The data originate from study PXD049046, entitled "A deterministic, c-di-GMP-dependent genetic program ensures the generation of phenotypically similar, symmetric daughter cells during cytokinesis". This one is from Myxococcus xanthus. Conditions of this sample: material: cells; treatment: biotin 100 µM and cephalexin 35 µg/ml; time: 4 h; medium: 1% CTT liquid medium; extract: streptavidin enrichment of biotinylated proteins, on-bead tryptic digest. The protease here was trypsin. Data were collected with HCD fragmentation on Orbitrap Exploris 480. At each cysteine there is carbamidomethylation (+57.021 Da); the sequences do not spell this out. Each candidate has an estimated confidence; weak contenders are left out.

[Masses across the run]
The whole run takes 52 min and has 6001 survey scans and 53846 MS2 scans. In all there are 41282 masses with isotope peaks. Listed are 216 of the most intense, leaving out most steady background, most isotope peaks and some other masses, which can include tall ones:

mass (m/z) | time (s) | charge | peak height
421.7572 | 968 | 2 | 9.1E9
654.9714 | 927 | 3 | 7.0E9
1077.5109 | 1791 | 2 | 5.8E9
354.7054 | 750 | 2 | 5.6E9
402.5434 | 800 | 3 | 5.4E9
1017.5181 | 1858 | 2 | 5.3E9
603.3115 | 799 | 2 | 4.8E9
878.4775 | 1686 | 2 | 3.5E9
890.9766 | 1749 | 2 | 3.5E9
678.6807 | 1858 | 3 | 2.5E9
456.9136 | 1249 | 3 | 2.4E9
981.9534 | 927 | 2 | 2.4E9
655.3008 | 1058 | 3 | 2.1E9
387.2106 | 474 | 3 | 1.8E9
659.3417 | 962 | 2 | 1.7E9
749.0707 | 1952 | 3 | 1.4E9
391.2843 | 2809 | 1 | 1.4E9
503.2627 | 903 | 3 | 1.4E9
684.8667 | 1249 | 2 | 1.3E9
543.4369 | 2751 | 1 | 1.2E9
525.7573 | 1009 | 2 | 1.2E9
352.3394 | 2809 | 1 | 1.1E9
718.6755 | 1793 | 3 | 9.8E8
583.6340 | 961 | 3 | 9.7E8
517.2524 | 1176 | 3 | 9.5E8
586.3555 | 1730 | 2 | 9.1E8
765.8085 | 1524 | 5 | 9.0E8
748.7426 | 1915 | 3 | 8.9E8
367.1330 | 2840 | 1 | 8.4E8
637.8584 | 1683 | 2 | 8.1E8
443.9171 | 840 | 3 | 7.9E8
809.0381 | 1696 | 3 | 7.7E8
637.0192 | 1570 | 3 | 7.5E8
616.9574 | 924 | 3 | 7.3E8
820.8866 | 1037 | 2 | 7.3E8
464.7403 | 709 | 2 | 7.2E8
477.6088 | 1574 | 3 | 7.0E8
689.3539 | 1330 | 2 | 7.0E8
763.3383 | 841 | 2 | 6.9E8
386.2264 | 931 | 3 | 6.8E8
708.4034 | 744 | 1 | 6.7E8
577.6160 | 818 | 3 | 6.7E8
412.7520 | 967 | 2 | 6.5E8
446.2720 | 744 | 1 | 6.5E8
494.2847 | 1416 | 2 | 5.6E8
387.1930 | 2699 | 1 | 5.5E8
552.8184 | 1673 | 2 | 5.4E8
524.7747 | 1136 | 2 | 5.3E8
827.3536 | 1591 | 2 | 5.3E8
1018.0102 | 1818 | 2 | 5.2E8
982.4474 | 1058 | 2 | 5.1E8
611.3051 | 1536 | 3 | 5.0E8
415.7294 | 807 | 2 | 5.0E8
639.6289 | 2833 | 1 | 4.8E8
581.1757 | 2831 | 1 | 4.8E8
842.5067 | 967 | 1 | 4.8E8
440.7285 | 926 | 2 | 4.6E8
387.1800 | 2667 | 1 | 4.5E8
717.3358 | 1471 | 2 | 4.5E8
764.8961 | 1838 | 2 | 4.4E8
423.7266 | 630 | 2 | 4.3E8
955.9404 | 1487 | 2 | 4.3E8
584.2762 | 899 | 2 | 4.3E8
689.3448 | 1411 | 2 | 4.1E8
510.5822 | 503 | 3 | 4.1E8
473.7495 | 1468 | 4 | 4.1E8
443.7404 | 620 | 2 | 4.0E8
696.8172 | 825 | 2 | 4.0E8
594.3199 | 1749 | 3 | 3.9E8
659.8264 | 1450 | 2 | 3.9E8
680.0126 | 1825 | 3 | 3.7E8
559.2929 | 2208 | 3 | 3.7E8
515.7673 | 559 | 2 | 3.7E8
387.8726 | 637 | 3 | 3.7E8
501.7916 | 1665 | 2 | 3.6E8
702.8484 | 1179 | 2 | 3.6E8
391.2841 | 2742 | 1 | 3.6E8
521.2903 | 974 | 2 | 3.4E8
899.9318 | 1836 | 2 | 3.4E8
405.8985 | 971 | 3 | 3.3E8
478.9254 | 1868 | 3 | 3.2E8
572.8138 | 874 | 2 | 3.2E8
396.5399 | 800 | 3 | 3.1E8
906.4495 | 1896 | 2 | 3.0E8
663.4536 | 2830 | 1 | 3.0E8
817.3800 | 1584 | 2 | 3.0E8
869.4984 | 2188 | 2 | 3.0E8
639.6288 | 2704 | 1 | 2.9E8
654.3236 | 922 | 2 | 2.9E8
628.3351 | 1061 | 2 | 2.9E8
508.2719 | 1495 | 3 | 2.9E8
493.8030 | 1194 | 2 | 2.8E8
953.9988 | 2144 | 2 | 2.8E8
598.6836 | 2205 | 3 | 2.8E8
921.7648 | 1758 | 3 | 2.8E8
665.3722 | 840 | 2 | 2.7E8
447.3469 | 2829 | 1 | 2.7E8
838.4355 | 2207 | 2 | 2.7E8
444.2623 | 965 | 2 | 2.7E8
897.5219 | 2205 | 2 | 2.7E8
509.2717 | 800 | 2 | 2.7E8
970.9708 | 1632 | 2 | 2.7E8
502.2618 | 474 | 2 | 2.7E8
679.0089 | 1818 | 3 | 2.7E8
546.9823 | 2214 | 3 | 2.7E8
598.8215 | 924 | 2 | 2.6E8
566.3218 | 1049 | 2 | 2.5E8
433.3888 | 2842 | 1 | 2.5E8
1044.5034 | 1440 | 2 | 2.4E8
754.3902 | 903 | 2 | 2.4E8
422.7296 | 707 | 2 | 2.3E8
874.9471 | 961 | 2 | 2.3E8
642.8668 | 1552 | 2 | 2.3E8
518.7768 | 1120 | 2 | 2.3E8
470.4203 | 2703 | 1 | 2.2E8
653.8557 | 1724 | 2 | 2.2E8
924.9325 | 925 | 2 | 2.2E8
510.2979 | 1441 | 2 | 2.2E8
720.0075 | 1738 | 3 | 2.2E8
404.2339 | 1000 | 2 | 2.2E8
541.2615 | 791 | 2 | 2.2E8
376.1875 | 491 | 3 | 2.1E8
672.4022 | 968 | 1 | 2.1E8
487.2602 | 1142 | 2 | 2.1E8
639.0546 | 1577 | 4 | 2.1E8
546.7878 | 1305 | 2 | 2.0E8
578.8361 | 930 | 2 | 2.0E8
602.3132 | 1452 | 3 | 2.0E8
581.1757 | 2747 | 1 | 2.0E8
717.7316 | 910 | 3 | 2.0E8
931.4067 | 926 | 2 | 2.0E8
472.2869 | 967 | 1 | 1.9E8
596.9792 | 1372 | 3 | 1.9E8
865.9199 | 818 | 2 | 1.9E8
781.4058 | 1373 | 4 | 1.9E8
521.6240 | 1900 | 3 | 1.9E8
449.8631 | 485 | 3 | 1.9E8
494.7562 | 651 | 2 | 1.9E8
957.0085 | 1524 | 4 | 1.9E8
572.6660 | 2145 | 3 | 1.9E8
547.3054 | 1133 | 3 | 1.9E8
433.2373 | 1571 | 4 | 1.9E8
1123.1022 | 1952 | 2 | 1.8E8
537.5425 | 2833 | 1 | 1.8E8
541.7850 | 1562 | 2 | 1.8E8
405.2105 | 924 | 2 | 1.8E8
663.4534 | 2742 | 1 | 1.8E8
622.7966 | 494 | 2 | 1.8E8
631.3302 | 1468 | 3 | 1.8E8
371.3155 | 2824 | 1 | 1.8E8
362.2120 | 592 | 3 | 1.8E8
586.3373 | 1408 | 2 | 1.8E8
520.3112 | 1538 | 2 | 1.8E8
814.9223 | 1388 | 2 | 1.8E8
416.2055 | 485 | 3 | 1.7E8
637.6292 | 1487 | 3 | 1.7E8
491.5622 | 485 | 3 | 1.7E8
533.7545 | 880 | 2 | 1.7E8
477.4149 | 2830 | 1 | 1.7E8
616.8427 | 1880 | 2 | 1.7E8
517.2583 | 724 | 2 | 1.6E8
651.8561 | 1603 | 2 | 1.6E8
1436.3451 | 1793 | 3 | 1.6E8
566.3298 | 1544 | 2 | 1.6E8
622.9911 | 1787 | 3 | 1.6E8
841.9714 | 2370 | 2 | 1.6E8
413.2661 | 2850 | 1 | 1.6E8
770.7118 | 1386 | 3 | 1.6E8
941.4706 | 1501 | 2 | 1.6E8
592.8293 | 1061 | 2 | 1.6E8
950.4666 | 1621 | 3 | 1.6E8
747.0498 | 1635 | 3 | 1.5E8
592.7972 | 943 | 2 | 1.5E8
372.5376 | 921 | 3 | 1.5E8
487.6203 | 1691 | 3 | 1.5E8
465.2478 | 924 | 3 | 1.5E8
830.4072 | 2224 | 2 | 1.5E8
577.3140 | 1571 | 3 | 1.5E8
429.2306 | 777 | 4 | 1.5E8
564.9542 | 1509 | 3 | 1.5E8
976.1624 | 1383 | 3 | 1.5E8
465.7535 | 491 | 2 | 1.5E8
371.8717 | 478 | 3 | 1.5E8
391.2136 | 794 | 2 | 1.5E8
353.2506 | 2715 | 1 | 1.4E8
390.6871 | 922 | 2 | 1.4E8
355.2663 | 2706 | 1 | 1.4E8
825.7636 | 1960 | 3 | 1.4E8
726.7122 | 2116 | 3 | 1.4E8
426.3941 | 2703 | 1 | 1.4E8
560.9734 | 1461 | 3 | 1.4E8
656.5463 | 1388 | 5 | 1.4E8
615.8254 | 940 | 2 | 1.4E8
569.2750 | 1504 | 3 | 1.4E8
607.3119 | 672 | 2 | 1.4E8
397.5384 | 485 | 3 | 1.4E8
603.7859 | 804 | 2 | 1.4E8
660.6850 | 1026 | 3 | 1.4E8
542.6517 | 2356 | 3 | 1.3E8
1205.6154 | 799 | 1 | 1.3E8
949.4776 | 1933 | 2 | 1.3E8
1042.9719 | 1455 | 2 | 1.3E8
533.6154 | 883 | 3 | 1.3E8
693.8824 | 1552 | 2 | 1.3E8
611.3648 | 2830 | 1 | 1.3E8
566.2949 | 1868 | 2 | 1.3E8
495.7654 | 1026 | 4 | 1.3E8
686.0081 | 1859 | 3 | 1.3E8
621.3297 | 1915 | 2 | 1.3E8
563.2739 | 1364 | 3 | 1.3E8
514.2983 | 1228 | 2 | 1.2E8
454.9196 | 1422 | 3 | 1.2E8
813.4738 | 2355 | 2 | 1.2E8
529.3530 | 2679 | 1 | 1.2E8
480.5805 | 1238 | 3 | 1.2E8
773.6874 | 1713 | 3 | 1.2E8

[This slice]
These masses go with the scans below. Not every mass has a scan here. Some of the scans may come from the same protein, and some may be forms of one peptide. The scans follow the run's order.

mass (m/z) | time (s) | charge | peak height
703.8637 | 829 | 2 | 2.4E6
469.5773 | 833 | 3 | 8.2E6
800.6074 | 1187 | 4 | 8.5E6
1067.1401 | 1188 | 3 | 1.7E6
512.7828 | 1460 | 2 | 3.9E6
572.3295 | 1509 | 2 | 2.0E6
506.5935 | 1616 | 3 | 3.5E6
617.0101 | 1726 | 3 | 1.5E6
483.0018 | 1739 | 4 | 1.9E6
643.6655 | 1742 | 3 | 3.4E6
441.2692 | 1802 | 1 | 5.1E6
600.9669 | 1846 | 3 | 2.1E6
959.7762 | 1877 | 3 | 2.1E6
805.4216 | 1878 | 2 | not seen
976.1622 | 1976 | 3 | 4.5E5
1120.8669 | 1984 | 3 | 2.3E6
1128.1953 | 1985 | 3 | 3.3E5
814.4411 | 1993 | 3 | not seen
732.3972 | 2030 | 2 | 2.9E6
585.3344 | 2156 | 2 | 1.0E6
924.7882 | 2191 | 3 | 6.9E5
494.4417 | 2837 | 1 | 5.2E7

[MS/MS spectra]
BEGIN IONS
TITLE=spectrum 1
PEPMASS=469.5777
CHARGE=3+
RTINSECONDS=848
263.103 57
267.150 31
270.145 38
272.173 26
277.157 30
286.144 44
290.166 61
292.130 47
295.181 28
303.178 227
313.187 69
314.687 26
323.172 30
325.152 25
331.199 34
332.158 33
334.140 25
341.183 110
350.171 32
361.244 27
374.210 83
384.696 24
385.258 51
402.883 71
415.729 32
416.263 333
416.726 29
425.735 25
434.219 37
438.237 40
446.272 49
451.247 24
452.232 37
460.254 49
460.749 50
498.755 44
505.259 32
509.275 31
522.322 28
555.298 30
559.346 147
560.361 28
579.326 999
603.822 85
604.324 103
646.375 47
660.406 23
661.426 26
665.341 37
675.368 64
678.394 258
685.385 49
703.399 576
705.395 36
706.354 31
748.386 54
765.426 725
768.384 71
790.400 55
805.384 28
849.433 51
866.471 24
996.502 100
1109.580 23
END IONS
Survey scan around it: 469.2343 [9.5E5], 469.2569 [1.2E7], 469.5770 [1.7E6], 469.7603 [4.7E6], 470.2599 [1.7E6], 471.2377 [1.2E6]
Match: AEPLFTSEEQKK (confidence 90%)
From: NAD(P)H-dependent oxidoreductase subunit E (HNV28_31865, A0A4Y6CAS2)
Matched peaks:
270.145  a3
385.258  y3-H2O
402.883  y10(3+)
498.755  y8(2+)
555.298  y9(2+)
603.822  y10(2+)
604.324  y10(2+) iso1
748.386  y6
849.433  y7
996.502  y8
1109.580  y9
Further peaks fit a co-eluting peptide: SFGSPTITK (2+), giving b3 292.130, y3 361.244, y5 559.346, y6 646.375, y7 703.399

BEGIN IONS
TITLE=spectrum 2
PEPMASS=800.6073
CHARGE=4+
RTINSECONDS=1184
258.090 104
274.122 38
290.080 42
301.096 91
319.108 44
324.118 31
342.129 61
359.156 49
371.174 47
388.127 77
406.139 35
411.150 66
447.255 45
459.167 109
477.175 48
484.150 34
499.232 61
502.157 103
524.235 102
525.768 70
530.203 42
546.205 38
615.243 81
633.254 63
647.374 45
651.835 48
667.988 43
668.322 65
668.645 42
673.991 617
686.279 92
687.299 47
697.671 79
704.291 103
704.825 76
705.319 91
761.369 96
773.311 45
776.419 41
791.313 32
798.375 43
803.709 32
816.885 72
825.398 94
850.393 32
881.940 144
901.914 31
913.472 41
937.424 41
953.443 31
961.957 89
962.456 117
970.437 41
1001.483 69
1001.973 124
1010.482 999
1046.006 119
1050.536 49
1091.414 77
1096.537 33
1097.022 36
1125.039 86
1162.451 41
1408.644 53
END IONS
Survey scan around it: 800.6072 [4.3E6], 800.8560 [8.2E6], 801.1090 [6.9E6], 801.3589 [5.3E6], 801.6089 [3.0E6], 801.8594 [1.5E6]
Match: ETECLASCGTAPCLQINEDHHESLTQAK (confidence 99%)
From: NAD(P)H-dependent oxidoreductase subunit E (HNV28_31865, A0A4Y6CAS2)
Matched peaks:
258.090  int. PC
274.122  int. CL
290.080  int. EC
301.096  int. ASC-H2O
319.108  int. ASC
342.129  b3-H2O
371.174  int. PCL
406.139  int. SCGT
447.255  y4
499.232  int. PCLQ
502.157  b4-H2O
525.768  y9(2+)
615.243  b5-H2O
633.254  b5
647.374  y6
673.991  y17(3+)
686.279  b6-H2O
697.671  y18(3+)
704.291  b6
704.825  y12(2+)
761.369  y13(2+)
773.311  b7-H2O
776.419  y7
791.313  b7
803.709  y21(3+)
816.885  y14-NH3(2+)
825.398  y14(2+)
881.940  y15(2+)
913.472  y8
953.443  y16-NH3(2+)
961.957  y16(2+)
962.456  y16(2+) iso1
1001.483  y17-H2O(2+)
1001.973  y17-NH3(2+)
1010.482  y17(2+)
1046.006  y18(2+)
1050.536  y9
1091.414  b10-H2O
1096.537  y19(2+)
1125.039  y20(2+)
1162.451  b11-H2O
1408.644  y12

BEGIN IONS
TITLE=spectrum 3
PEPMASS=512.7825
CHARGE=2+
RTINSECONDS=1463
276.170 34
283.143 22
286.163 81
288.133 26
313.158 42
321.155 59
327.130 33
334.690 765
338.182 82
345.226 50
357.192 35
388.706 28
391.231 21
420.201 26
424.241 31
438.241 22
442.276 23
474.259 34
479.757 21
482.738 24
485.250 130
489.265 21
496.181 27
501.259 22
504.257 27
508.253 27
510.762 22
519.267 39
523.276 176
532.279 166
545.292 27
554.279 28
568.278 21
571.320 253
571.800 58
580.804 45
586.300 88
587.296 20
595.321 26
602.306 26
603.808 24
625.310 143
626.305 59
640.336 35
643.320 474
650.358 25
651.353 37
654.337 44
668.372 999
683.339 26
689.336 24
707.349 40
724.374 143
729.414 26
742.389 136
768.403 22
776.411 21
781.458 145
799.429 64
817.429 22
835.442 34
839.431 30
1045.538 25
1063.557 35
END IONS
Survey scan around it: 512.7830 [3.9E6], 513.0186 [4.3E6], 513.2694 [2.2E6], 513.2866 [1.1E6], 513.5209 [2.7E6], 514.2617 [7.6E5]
Match: GWLPPEGLR (confidence 99%)
From: NAD(P)H-dependent oxidoreductase subunit E (HNV28_31865, A0A4Y6CAS2)
Matched peaks:
286.163  y5(2+)
334.690  y6(2+)
345.226  y3
357.192  b3
391.231  y7(2+)
571.320  y5
650.358  y6-H2O
668.372  y6
781.458  y7

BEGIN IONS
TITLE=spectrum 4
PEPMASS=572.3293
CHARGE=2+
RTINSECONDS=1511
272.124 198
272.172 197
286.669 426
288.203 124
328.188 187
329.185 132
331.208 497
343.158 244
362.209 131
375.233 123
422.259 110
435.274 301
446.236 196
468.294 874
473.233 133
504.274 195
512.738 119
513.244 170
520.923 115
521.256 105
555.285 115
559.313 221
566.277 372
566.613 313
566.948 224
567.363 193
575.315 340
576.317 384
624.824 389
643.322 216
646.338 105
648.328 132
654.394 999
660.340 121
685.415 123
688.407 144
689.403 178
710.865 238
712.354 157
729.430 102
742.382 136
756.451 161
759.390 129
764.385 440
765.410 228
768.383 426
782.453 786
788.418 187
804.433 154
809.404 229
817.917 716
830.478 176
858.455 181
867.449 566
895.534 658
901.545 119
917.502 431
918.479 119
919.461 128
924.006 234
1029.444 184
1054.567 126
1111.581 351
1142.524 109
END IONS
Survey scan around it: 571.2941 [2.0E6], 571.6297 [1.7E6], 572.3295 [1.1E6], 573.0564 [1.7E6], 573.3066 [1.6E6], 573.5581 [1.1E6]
Match: TFLQSVPVPR (confidence 99%)
From: histidine kinase (HNV28_22095, A0A7Y4IKJ1)
Matched peaks:
272.172  y2
329.185  int. LQS
362.209  b3
468.294  y4
567.363  y5
654.394  y6
782.453  y7
895.534  y8
Further peaks fit a co-eluting peptide: AGVDVIVVDTAHGHSTAVLDGVR (4+), giving y3 331.208, y4 446.236, y7 729.430, y8 830.478, y9 917.502, y10 1054.567, y11 1111.581

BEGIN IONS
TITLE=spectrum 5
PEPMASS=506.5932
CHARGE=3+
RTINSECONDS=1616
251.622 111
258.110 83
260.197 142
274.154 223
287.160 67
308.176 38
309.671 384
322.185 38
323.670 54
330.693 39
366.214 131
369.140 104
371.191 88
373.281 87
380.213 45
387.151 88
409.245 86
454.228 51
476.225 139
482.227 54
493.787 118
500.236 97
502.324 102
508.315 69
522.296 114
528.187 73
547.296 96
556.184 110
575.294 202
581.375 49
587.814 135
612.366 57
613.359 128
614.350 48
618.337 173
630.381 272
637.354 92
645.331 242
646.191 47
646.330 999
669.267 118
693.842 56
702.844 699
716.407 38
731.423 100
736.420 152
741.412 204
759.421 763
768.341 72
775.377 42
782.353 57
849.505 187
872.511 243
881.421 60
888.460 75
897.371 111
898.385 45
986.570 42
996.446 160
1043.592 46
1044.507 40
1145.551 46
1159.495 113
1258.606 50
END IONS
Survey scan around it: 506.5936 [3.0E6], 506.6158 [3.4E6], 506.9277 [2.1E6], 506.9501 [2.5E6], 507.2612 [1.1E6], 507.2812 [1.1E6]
Match: IDDMGHLVEVYVK (confidence 99%)
From: Arginine--tRNA ligase (argS, Q8KRC6)
Matched peaks:
409.245  y3
493.787  y8(2+)
508.315  y4
522.296  y9(2+)
587.814  y10(2+)
637.354  y5
645.331  y11(2+)
669.267  b6
693.842  y12-H2O(2+)
702.844  y12(2+)
736.420  y6
782.353  b7
849.505  y7
881.421  b8
986.570  y8
1043.592  y9
Further peaks fit a co-eluting peptide: GFRDVALEQEILK (3+), giving y2 260.197, y3 373.281, b4 476.225, y4 502.324, b5 575.294, y5 630.381, b6 646.330, y6 759.421, y7 872.511, b8 888.460, b10 1145.551

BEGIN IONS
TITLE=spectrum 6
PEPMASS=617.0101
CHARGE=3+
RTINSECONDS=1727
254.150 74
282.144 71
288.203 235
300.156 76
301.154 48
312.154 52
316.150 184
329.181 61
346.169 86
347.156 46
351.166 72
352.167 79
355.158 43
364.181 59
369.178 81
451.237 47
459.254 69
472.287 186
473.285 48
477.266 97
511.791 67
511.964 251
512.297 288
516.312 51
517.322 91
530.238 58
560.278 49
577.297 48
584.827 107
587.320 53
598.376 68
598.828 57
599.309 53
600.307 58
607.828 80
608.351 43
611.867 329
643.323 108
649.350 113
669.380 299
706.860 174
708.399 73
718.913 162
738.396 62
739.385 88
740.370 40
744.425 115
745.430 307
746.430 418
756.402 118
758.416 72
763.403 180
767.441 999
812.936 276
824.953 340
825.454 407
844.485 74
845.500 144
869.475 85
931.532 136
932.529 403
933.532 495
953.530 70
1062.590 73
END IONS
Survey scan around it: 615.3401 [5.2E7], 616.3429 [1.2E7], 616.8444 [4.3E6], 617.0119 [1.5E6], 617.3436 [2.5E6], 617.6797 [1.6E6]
Match: SLDPVDLRPGVLDSPLR (confidence 99%)
From: Acetyltransferase, GNAT family (MXAN_4594, Q1D3L1)
Matched peaks:
254.150  int. PGV
288.203  y2
312.154  int. DPV
316.150  b3
472.287  y4
511.964  y14(3+)
512.297  y14(3+) iso1
587.320  y5
611.867  y11(2+)
669.380  y12(2+)
718.913  y13(2+)
767.441  y14(2+)
824.953  y15(2+)
825.454  y15(2+) iso1

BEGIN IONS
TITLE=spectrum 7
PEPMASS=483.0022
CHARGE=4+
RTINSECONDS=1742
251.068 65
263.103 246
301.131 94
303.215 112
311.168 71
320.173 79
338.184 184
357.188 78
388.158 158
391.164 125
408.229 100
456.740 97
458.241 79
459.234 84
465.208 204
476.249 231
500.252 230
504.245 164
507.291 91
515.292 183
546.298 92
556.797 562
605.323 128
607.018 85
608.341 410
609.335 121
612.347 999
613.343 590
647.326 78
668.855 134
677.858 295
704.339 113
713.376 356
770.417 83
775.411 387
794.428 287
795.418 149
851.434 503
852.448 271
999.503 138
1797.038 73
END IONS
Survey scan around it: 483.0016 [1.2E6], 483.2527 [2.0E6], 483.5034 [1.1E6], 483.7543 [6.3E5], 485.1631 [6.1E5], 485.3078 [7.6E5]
Match: FDAGIAEIISHYPPDRK (confidence 99%)
From: NAD(P)H-dependent oxidoreductase subunit E (HNV28_31865, A0A4Y6CAS2)
Matched peaks:
263.103  b2
301.131  int. HY
303.215  y2
320.173  int. ISH-H2O
338.184  int. ISH
391.164  b4
456.740  y7(2+)
476.249  a5
500.252  y8(2+)
504.245  b5
515.292  y4
556.797  y9(2+)
612.347  y5
613.343  y10(2+)
668.855  y11-H2O(2+)
677.858  y11(2+)
704.339  b7
713.376  y12(2+)
775.411  y6
999.503  y8

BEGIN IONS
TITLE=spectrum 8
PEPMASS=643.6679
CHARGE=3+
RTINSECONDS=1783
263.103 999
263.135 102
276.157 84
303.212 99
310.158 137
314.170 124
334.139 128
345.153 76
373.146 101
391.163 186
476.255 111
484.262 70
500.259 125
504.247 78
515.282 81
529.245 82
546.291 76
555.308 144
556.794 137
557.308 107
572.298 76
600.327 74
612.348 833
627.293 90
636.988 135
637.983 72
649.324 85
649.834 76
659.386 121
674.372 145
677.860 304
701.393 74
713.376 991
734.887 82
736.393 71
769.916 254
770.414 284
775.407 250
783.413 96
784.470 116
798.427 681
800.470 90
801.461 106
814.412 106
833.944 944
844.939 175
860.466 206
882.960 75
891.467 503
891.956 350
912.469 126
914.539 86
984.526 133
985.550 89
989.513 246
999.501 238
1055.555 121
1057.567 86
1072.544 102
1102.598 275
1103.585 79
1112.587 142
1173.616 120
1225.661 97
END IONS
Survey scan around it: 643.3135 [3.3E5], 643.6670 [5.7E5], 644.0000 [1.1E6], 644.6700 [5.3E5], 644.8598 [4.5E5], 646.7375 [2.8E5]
Same neutral mass as scan 7, in a different charge state. The peaks in common include that scan's y2, y5, y6, y8, y8(2+), y9(2+), y11(2+) and y12(2+).
Match: FDAGIAEIISHYPPDRK (confidence 99%)
From: NAD(P)H-dependent oxidoreductase subunit E (HNV28_31865, A0A4Y6CAS2)
Matched peaks:
263.103  b2
303.212  y2
314.170  int. IAE
334.139  b3
373.146  b4-H2O
391.163  b4
500.259  y8(2+)
504.247  b5
556.794  y9(2+)
612.348  y5
637.983  p-NH3(3+)
677.860  y11(2+)
713.376  y12(2+)
769.916  y13(2+)
770.414  y13(2+) iso1
775.407  y6
798.427  y14(2+)
833.944  y15(2+)
882.960  y16-NH3(2+)
891.467  y16(2+)
891.956  b16(2+)
912.469  y7
999.501  y8
1112.587  y9
1225.661  y10

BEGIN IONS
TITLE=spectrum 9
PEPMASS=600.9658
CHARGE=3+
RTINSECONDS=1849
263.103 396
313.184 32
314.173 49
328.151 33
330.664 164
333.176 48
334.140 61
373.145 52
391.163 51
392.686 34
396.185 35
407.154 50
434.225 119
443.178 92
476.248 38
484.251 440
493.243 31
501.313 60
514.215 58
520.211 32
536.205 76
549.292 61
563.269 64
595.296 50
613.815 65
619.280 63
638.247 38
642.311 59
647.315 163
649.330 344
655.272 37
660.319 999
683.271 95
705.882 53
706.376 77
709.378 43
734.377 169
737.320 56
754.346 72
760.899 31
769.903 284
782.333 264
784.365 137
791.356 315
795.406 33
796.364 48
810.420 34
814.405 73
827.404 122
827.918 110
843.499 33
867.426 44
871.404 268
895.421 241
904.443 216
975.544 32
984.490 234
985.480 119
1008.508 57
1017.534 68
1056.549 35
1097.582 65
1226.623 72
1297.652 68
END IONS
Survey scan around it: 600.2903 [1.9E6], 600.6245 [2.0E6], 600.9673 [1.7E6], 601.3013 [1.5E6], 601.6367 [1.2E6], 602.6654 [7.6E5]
Against scan 7, the neutral mass is about 128.10 Da lighter. Shared peaks include scan 7's b2 and b4. Shifted by that mass, divided by the ion's charge: scan 7's y5 to 484.251 (y4 here), y6 to 647.315 (y5 here), y7(2+) to 392.686 (y6(2+) here), y8 to 871.404 (y7 here), y10(2+) to 549.292 (y9(2+) here).
Match: FDAGIAEIISHYPPDR (confidence 99%)
From: NAD(P)H-dependent oxidoreductase subunit E (HNV28_31865, A0A4Y6CAS2)
Matched peaks:
263.103  b2
313.184  int. AGIA
314.173  int. IAE
334.140  b3
373.145  b4-H2O
391.163  b4
392.686  y6(2+)
484.251  y4
549.292  y9(2+)
595.296  p-NH3(3+)
613.815  y10(2+)
647.315  y5
649.330  y11(2+)
705.882  y12(2+)
734.377  y13(2+)
760.899  y14-H2O(2+)
769.903  y14(2+)
784.365  y6
827.404  y15(2+)
871.404  y7
984.490  y8
1017.534  b10
1097.582  y9
1226.623  y10
1297.652  y11
Further peaks fit a co-eluting peptide: YGGEEFVIIMPETDAK (3+), giving y3 333.176, b4 407.154, y4 434.225, y5 563.269, y6 660.319, b6 683.271, b7 782.333, y7 791.356, b8 895.421, y8 904.443, b9 1008.508

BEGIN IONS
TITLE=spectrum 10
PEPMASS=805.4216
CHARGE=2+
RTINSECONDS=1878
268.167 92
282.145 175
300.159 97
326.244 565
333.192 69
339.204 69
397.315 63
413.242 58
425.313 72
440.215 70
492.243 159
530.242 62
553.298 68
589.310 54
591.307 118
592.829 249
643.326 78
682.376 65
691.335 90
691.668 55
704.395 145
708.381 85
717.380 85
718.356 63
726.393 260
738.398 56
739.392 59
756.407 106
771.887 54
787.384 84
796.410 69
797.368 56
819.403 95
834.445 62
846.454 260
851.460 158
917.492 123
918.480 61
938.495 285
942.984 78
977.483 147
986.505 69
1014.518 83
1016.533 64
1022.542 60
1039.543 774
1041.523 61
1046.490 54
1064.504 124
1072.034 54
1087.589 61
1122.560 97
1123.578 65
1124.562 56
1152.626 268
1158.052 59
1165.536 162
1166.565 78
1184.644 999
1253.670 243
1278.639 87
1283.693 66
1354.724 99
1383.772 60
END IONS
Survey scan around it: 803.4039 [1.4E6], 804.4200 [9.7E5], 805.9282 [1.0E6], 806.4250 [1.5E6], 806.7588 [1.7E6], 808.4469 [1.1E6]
Match: ASPTTITSFLVSETR (confidence 99%)
From: NAD glycohydrolase translocation F5/8 type C domain-containing protein (MXAN_2312, Q1D9Z1)
Matched peaks:
413.242  int. PTTI
440.215  b5-H2O
492.243  y4
553.298  b6-H2O
591.307  y5
704.395  y6
717.380  y13-H2O(2+)
726.393  y13(2+)
796.410  p-H2O(2+)
834.445  y7-NH3
851.460  y7
938.495  y8
1039.543  y9
1152.626  y10
1253.670  y11
1354.724  y12

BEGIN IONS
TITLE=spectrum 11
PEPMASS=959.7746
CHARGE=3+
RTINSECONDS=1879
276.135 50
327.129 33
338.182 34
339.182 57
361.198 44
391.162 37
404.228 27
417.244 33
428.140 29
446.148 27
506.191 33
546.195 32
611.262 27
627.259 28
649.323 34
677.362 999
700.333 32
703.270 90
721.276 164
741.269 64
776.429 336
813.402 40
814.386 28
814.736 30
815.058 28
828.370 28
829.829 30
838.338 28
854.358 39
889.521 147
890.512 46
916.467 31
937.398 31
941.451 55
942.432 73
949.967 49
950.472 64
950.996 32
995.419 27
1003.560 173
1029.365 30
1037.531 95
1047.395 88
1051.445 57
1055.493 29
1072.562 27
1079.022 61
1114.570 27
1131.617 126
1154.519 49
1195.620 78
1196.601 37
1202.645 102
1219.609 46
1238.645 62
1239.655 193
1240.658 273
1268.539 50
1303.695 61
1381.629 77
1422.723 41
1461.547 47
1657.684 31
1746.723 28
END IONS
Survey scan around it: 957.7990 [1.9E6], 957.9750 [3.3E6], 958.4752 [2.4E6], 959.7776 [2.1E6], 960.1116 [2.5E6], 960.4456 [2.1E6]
Match: FQDDGGTPNDPSDDLTAQNLVPYLER (confidence 99%)
From: Lipoprotein (MXAN_2525, Q1D9C9)
Matched peaks:
276.135  b2
327.129  int. PND
339.182  y5(2+)
391.162  b3
417.244  y3
506.191  b4
677.362  y5
703.270  b7-H2O
721.276  b7
776.429  y6
889.521  y7
1003.560  y8
1047.395  b10
1079.022  y19(2+)
1114.570  y9-NH3
1131.617  y9
1202.645  y10
1303.695  y11
1461.547  b14
1657.684  b16-H2O
1746.723  b17

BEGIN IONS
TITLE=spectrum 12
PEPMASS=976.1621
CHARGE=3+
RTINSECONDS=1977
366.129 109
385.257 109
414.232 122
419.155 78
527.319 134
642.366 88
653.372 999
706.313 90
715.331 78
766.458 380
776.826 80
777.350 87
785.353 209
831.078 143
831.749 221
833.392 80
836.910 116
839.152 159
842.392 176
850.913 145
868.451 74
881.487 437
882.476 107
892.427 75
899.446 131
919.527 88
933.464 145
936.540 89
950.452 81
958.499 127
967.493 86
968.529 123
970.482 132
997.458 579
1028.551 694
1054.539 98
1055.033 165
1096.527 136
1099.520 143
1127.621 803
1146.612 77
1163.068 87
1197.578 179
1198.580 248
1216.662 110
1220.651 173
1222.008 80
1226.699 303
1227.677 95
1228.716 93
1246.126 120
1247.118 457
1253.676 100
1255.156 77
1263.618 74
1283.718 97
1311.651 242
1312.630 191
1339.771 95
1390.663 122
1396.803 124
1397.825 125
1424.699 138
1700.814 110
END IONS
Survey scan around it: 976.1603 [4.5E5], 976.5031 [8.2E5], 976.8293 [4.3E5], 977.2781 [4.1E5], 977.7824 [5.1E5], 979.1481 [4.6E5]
Match: YAHVTNNVAEDNTTGLVVFDLPGNPIR (confidence 99%)
From: a variant or close relative of Right handed beta helix domain-containing protein (HNV28_26185, A0A7Y4MTP0)
Matched peaks:
385.257  y3
653.372  y6
706.313  b13-H2O(2+)
715.331  b13(2+)
766.458  y7
785.353  b15-H2O(2+)
842.392  b16-NH3(2+)
850.913  b16(2+)
881.487  y8
899.446  b8
970.482  b9
1028.551  y9
1055.033  y20-H2O(2+)
1099.520  b10
1127.621  y10
1226.699  y11
1311.651  b25-NH3(2+)
1339.771  y12
1396.803  y13
1700.814  b16

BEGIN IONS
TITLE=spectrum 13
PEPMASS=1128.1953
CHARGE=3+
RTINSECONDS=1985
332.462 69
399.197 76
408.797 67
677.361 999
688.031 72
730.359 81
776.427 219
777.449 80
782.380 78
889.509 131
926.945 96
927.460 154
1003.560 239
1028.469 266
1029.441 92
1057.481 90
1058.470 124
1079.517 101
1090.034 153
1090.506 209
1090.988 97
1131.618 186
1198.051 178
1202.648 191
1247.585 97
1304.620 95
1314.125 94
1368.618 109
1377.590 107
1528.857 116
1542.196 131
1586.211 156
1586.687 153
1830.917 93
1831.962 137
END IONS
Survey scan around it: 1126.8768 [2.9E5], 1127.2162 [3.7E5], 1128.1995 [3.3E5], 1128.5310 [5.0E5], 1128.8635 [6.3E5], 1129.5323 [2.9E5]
Match: LVSPSFQDDGGTPNDPSDDLTAQNLVPYLER, carrying a sodium ion in place of a proton (+21.982 Da) at an undetermined site (confidence 40%) or another sequence or form (confidence 60%)
From: Lipoprotein (MXAN_2525, Q1D9C9), if the peptide is right
Matched peaks:
677.361  y5
776.427  y6
889.509  y7
926.945  y16(2+)
1003.560  y8
1028.469  b10-H2O
1029.441  b10-NH3
1057.481  y29(3+)
1090.034  y19(2+)
1131.618  y9
1202.648  y10
1542.196  y28(2+)

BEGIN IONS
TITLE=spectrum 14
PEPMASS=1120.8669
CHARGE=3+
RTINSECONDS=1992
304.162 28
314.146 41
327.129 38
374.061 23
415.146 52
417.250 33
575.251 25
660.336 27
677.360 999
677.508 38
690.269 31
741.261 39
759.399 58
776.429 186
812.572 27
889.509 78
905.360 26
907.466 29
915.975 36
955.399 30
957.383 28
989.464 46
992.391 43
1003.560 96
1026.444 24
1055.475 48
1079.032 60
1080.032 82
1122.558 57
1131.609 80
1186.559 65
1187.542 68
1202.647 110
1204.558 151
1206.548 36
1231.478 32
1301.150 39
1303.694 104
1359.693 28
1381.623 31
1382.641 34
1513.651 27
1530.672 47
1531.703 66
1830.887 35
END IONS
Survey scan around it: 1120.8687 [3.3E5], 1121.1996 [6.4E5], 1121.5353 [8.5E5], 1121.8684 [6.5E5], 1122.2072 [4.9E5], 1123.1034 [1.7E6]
Relative to scan 11, this peptide measures about 483.28 Da heavier. Shared peaks include that scan's y5, y6, y7, y8, y9, y10, y11 and y19(2+). Shifted by that mass: scan 11's b2 to 759.399 (b7 here), b4 to 989.464 (b9 here), b7 to 1204.558 (b12 here), b10 to 1530.672 (b15 here).
Match: LVSPSFQDDGGTPNDPSDDLTAQNLVPYLER (confidence 90%)
From: Lipoprotein (MXAN_2525, Q1D9C9)
Matched peaks:
304.162  y2
314.146  int. AQN
327.129  int. PND
415.146  int. DPSD
417.250  y3
660.336  y5-NH3
677.360  y5
690.269  int. PSFQDD
759.399  b7
776.429  y6
889.509  y7
907.466  y16-NH3(2+)
915.975  y16(2+)
989.464  b9
1003.560  y8
1079.032  y19(2+)
1131.609  y9
1186.559  y22(2+)
1187.542  b12-NH3
1202.647  y10
1204.558  b12
1303.694  y11
1513.651  b15-NH3
1530.672  b15
1830.887  y16

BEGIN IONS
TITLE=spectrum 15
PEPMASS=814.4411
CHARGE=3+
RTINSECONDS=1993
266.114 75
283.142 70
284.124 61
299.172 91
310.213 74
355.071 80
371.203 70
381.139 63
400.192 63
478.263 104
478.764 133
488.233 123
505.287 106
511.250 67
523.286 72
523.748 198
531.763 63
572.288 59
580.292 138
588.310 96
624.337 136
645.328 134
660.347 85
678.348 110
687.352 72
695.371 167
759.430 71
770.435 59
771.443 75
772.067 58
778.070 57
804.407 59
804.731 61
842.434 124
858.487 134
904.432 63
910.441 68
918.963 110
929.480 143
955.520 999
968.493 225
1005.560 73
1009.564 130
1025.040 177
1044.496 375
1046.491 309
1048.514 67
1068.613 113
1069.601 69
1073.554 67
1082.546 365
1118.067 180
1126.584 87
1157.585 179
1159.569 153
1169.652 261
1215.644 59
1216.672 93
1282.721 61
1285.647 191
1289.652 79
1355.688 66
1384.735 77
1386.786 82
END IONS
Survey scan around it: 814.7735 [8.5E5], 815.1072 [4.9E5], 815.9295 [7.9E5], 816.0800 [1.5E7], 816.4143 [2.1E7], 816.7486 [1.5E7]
Match: KGGGAPASYDAALLTLPEEQALLR (confidence 90%)
From: Arginine--tRNA ligase (argS, Q8KRC6)
Matched peaks:
283.142  b4-NH3
371.203  b5
478.263  y8(2+)
488.233  b11(2+)
523.748  b12(2+)
580.292  b13(2+)
678.348  b15-H2O(2+)
687.352  b15(2+)
904.432  b10
955.520  y8
1046.491  b12
1068.613  y9
1159.569  b13
1169.652  y10
1282.721  y11
1355.688  b15-H2O

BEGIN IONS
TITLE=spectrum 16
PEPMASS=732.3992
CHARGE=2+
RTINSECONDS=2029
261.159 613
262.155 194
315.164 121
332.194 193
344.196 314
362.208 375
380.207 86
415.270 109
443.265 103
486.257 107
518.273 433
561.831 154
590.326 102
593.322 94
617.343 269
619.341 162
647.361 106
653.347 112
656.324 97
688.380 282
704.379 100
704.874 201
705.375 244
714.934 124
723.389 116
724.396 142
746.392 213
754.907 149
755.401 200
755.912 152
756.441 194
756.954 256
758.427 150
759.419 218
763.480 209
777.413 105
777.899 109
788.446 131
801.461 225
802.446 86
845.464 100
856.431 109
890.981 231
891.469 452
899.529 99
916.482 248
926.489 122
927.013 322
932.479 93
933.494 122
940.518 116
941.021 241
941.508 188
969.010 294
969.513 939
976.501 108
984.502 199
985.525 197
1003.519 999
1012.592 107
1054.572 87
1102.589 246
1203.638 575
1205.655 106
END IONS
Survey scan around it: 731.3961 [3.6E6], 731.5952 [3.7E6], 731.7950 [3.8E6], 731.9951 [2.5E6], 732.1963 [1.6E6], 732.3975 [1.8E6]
Match: LFTVSDLAVWNAK (confidence 99%)
From: Right handed beta helix domain-containing protein (HNV28_26185, A0A7Y4MTP0)
Matched peaks:
261.159  b2
315.164  y3-NH3
332.194  y3
344.196  b3-H2O
362.208  b3
443.265  b4-H2O
518.273  y4
593.322  y11-H2O(2+)
617.343  y5
688.380  y6
723.389  p-H2O(2+)
801.461  y7
916.482  y8
1003.519  y9
1102.589  y10
1203.638  y11

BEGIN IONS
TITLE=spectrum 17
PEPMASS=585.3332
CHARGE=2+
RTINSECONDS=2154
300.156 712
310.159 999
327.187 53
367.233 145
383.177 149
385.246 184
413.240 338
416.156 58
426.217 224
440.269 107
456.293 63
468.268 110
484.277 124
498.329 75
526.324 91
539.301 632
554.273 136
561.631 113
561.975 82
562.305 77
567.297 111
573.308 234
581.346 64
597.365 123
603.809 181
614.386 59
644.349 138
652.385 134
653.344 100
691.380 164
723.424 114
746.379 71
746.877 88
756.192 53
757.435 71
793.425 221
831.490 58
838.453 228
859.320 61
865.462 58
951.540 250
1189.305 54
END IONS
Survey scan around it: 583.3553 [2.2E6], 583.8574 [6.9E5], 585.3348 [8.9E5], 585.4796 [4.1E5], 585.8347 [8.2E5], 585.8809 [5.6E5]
Match: LDAILAK(bio)LS (confidence 90%)
From: NAD(P)H-dependent oxidoreductase subunit E (HNV28_31865, A0A4Y6CAS2)
Matched peaks:
300.156  b3
385.246  a4
413.240  b4
498.329  a5
526.324  b5
539.301  int. LAK(bio)
573.308  y3
597.365  b6
644.349  y4
652.385  int. ILAK(bio)
757.435  y5
951.540  b7

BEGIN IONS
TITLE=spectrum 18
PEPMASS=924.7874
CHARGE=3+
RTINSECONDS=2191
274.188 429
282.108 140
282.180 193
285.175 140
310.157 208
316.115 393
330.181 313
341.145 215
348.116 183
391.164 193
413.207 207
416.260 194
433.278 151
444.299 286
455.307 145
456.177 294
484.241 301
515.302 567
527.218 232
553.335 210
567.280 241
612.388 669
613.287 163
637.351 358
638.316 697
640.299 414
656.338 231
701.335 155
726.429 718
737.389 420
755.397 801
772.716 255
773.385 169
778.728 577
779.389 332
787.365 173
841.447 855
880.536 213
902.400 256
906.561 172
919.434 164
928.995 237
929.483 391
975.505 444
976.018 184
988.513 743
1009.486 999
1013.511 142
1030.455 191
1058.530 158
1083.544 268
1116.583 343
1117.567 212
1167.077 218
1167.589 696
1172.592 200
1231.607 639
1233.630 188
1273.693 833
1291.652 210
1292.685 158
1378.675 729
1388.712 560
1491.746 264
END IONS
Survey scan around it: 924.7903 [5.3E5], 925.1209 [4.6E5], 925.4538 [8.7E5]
Match: DSPLATAVPNEDALFDQFDNPAGIVR (confidence 99%)
From: Pilus assembly protein (HNV28_19835, A0A4Y6C245)
Matched peaks:
274.188  y2
282.108  b3-H2O
282.180  int. PLA
316.115  int. EDA
341.145  int. PNE
391.164  int. FDQ
413.207  b4
444.299  y4
456.177  int. PNED
484.241  b5
553.335  int. PLATAV
567.280  b6-H2O
612.388  y6
638.316  b7-H2O
640.299  int. PNEDAL
726.429  y7
737.389  b8-H2O
755.397  b8
773.385  y14-NH3(2+)
841.447  y8
988.513  y9
1009.486  y18(2+)
1116.583  y10
1231.607  y11
1378.675  y12
1491.746  y13

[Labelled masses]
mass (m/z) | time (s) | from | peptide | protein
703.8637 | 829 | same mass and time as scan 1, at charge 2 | AEPLFTSEEQKK | NAD(P)H-dependent oxidoreductase subunit E (A0A4Y6CAS2)
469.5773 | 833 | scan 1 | AEPLFTSEEQKK | NAD(P)H-dependent oxidoreductase subunit E (A0A4Y6CAS2)
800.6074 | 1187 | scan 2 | ETECLASCGTAPCLQINEDHHESLTQAK | NAD(P)H-dependent oxidoreductase subunit E (A0A4Y6CAS2)
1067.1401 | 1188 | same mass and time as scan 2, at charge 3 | ETECLASCGTAPCLQINEDHHESLTQAK | NAD(P)H-dependent oxidoreductase subunit E (A0A4Y6CAS2)
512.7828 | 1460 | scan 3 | GWLPPEGLR | NAD(P)H-dependent oxidoreductase subunit E (A0A4Y6CAS2)
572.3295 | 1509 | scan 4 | TFLQSVPVPR | histidine kinase (A0A7Y4IKJ1)
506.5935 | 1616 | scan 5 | IDDMGHLVEVYVK | argS
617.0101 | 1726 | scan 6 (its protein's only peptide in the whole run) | SLDPVDLRPGVLDSPLR | Acetyltransferase, GNAT family (Q1D3L1) (rests on one peptide)
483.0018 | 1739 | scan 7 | FDAGIAEIISHYPPDRK | NAD(P)H-dependent oxidoreductase subunit E (A0A4Y6CAS2)
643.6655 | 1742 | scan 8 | FDAGIAEIISHYPPDRK | NAD(P)H-dependent oxidoreductase subunit E (A0A4Y6CAS2)
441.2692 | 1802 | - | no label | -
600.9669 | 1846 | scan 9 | FDAGIAEIISHYPPDR | NAD(P)H-dependent oxidoreductase subunit E (A0A4Y6CAS2)
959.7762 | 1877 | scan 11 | FQDDGGTPNDPSDDLTAQNLVPYLER | Lipoprotein (Q1D9C9)
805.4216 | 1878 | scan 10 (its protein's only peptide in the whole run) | ASPTTITSFLVSETR | NAD glycohydrolase translocation F5/8 type C domain-containing protein (Q1D9Z1) (rests on one peptide)
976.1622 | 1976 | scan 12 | YAHVTNNVAEDNTTGLVVFDLPGNPIR | a variant or close relative of Right handed beta helix domain-containing protein (A0A7Y4MTP0)
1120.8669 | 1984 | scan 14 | LVSPSFQDDGGTPNDPSDDLTAQNLVPYLER | Lipoprotein (Q1D9C9)
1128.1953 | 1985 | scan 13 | LVSPSFQDDGGTPNDPSDDLTAQNLVPYLER plus a sodium ion in place of a proton (+21.982 Da), site not determined (only a guess) | Lipoprotein (Q1D9C9), if the peptide is right
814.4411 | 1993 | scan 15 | KGGGAPASYDAALLTLPEEQALLR | argS
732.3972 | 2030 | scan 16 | LFTVSDLAVWNAK | Right handed beta helix domain-containing protein (A0A7Y4MTP0)
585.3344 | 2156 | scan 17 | LDAILAK(bio)LS | NAD(P)H-dependent oxidoreductase subunit E (A0A4Y6CAS2)
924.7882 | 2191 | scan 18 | DSPLATAVPNEDALFDQFDNPAGIVR | Pilus assembly protein (A0A4Y6C245)
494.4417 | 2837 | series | probably an ethoxylated polymer, one of a series 44.026 Da apart in neutral mass | -

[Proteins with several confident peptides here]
- Scans 1, 2, 3, 7, 8, 9 and 17: 6 peptides of NAD(P)H-dependent oxidoreductase subunit E (HNV28_31865, A0A4Y6CAS2). These scans cover residues 2-30, 46-54 and 126-162 of its 162 residues.
- Scans 5 and 15: 2 peptides of Arginine--tRNA ligase (argS, Q8KRC6). These scans cover residues 185-197 and 465-488 of its 573 residues.
- Scans 11 and 14: 2 peptides of Lipoprotein (MXAN_2525, Q1D9C9). These scans cover residues 58-88 of its 155 residues. Scan 13 may belong here too.
- Scans 12 and 16: 2 peptides of Right handed beta helix domain-containing protein (HNV28_26185, A0A7Y4MTP0) or of its close relatives.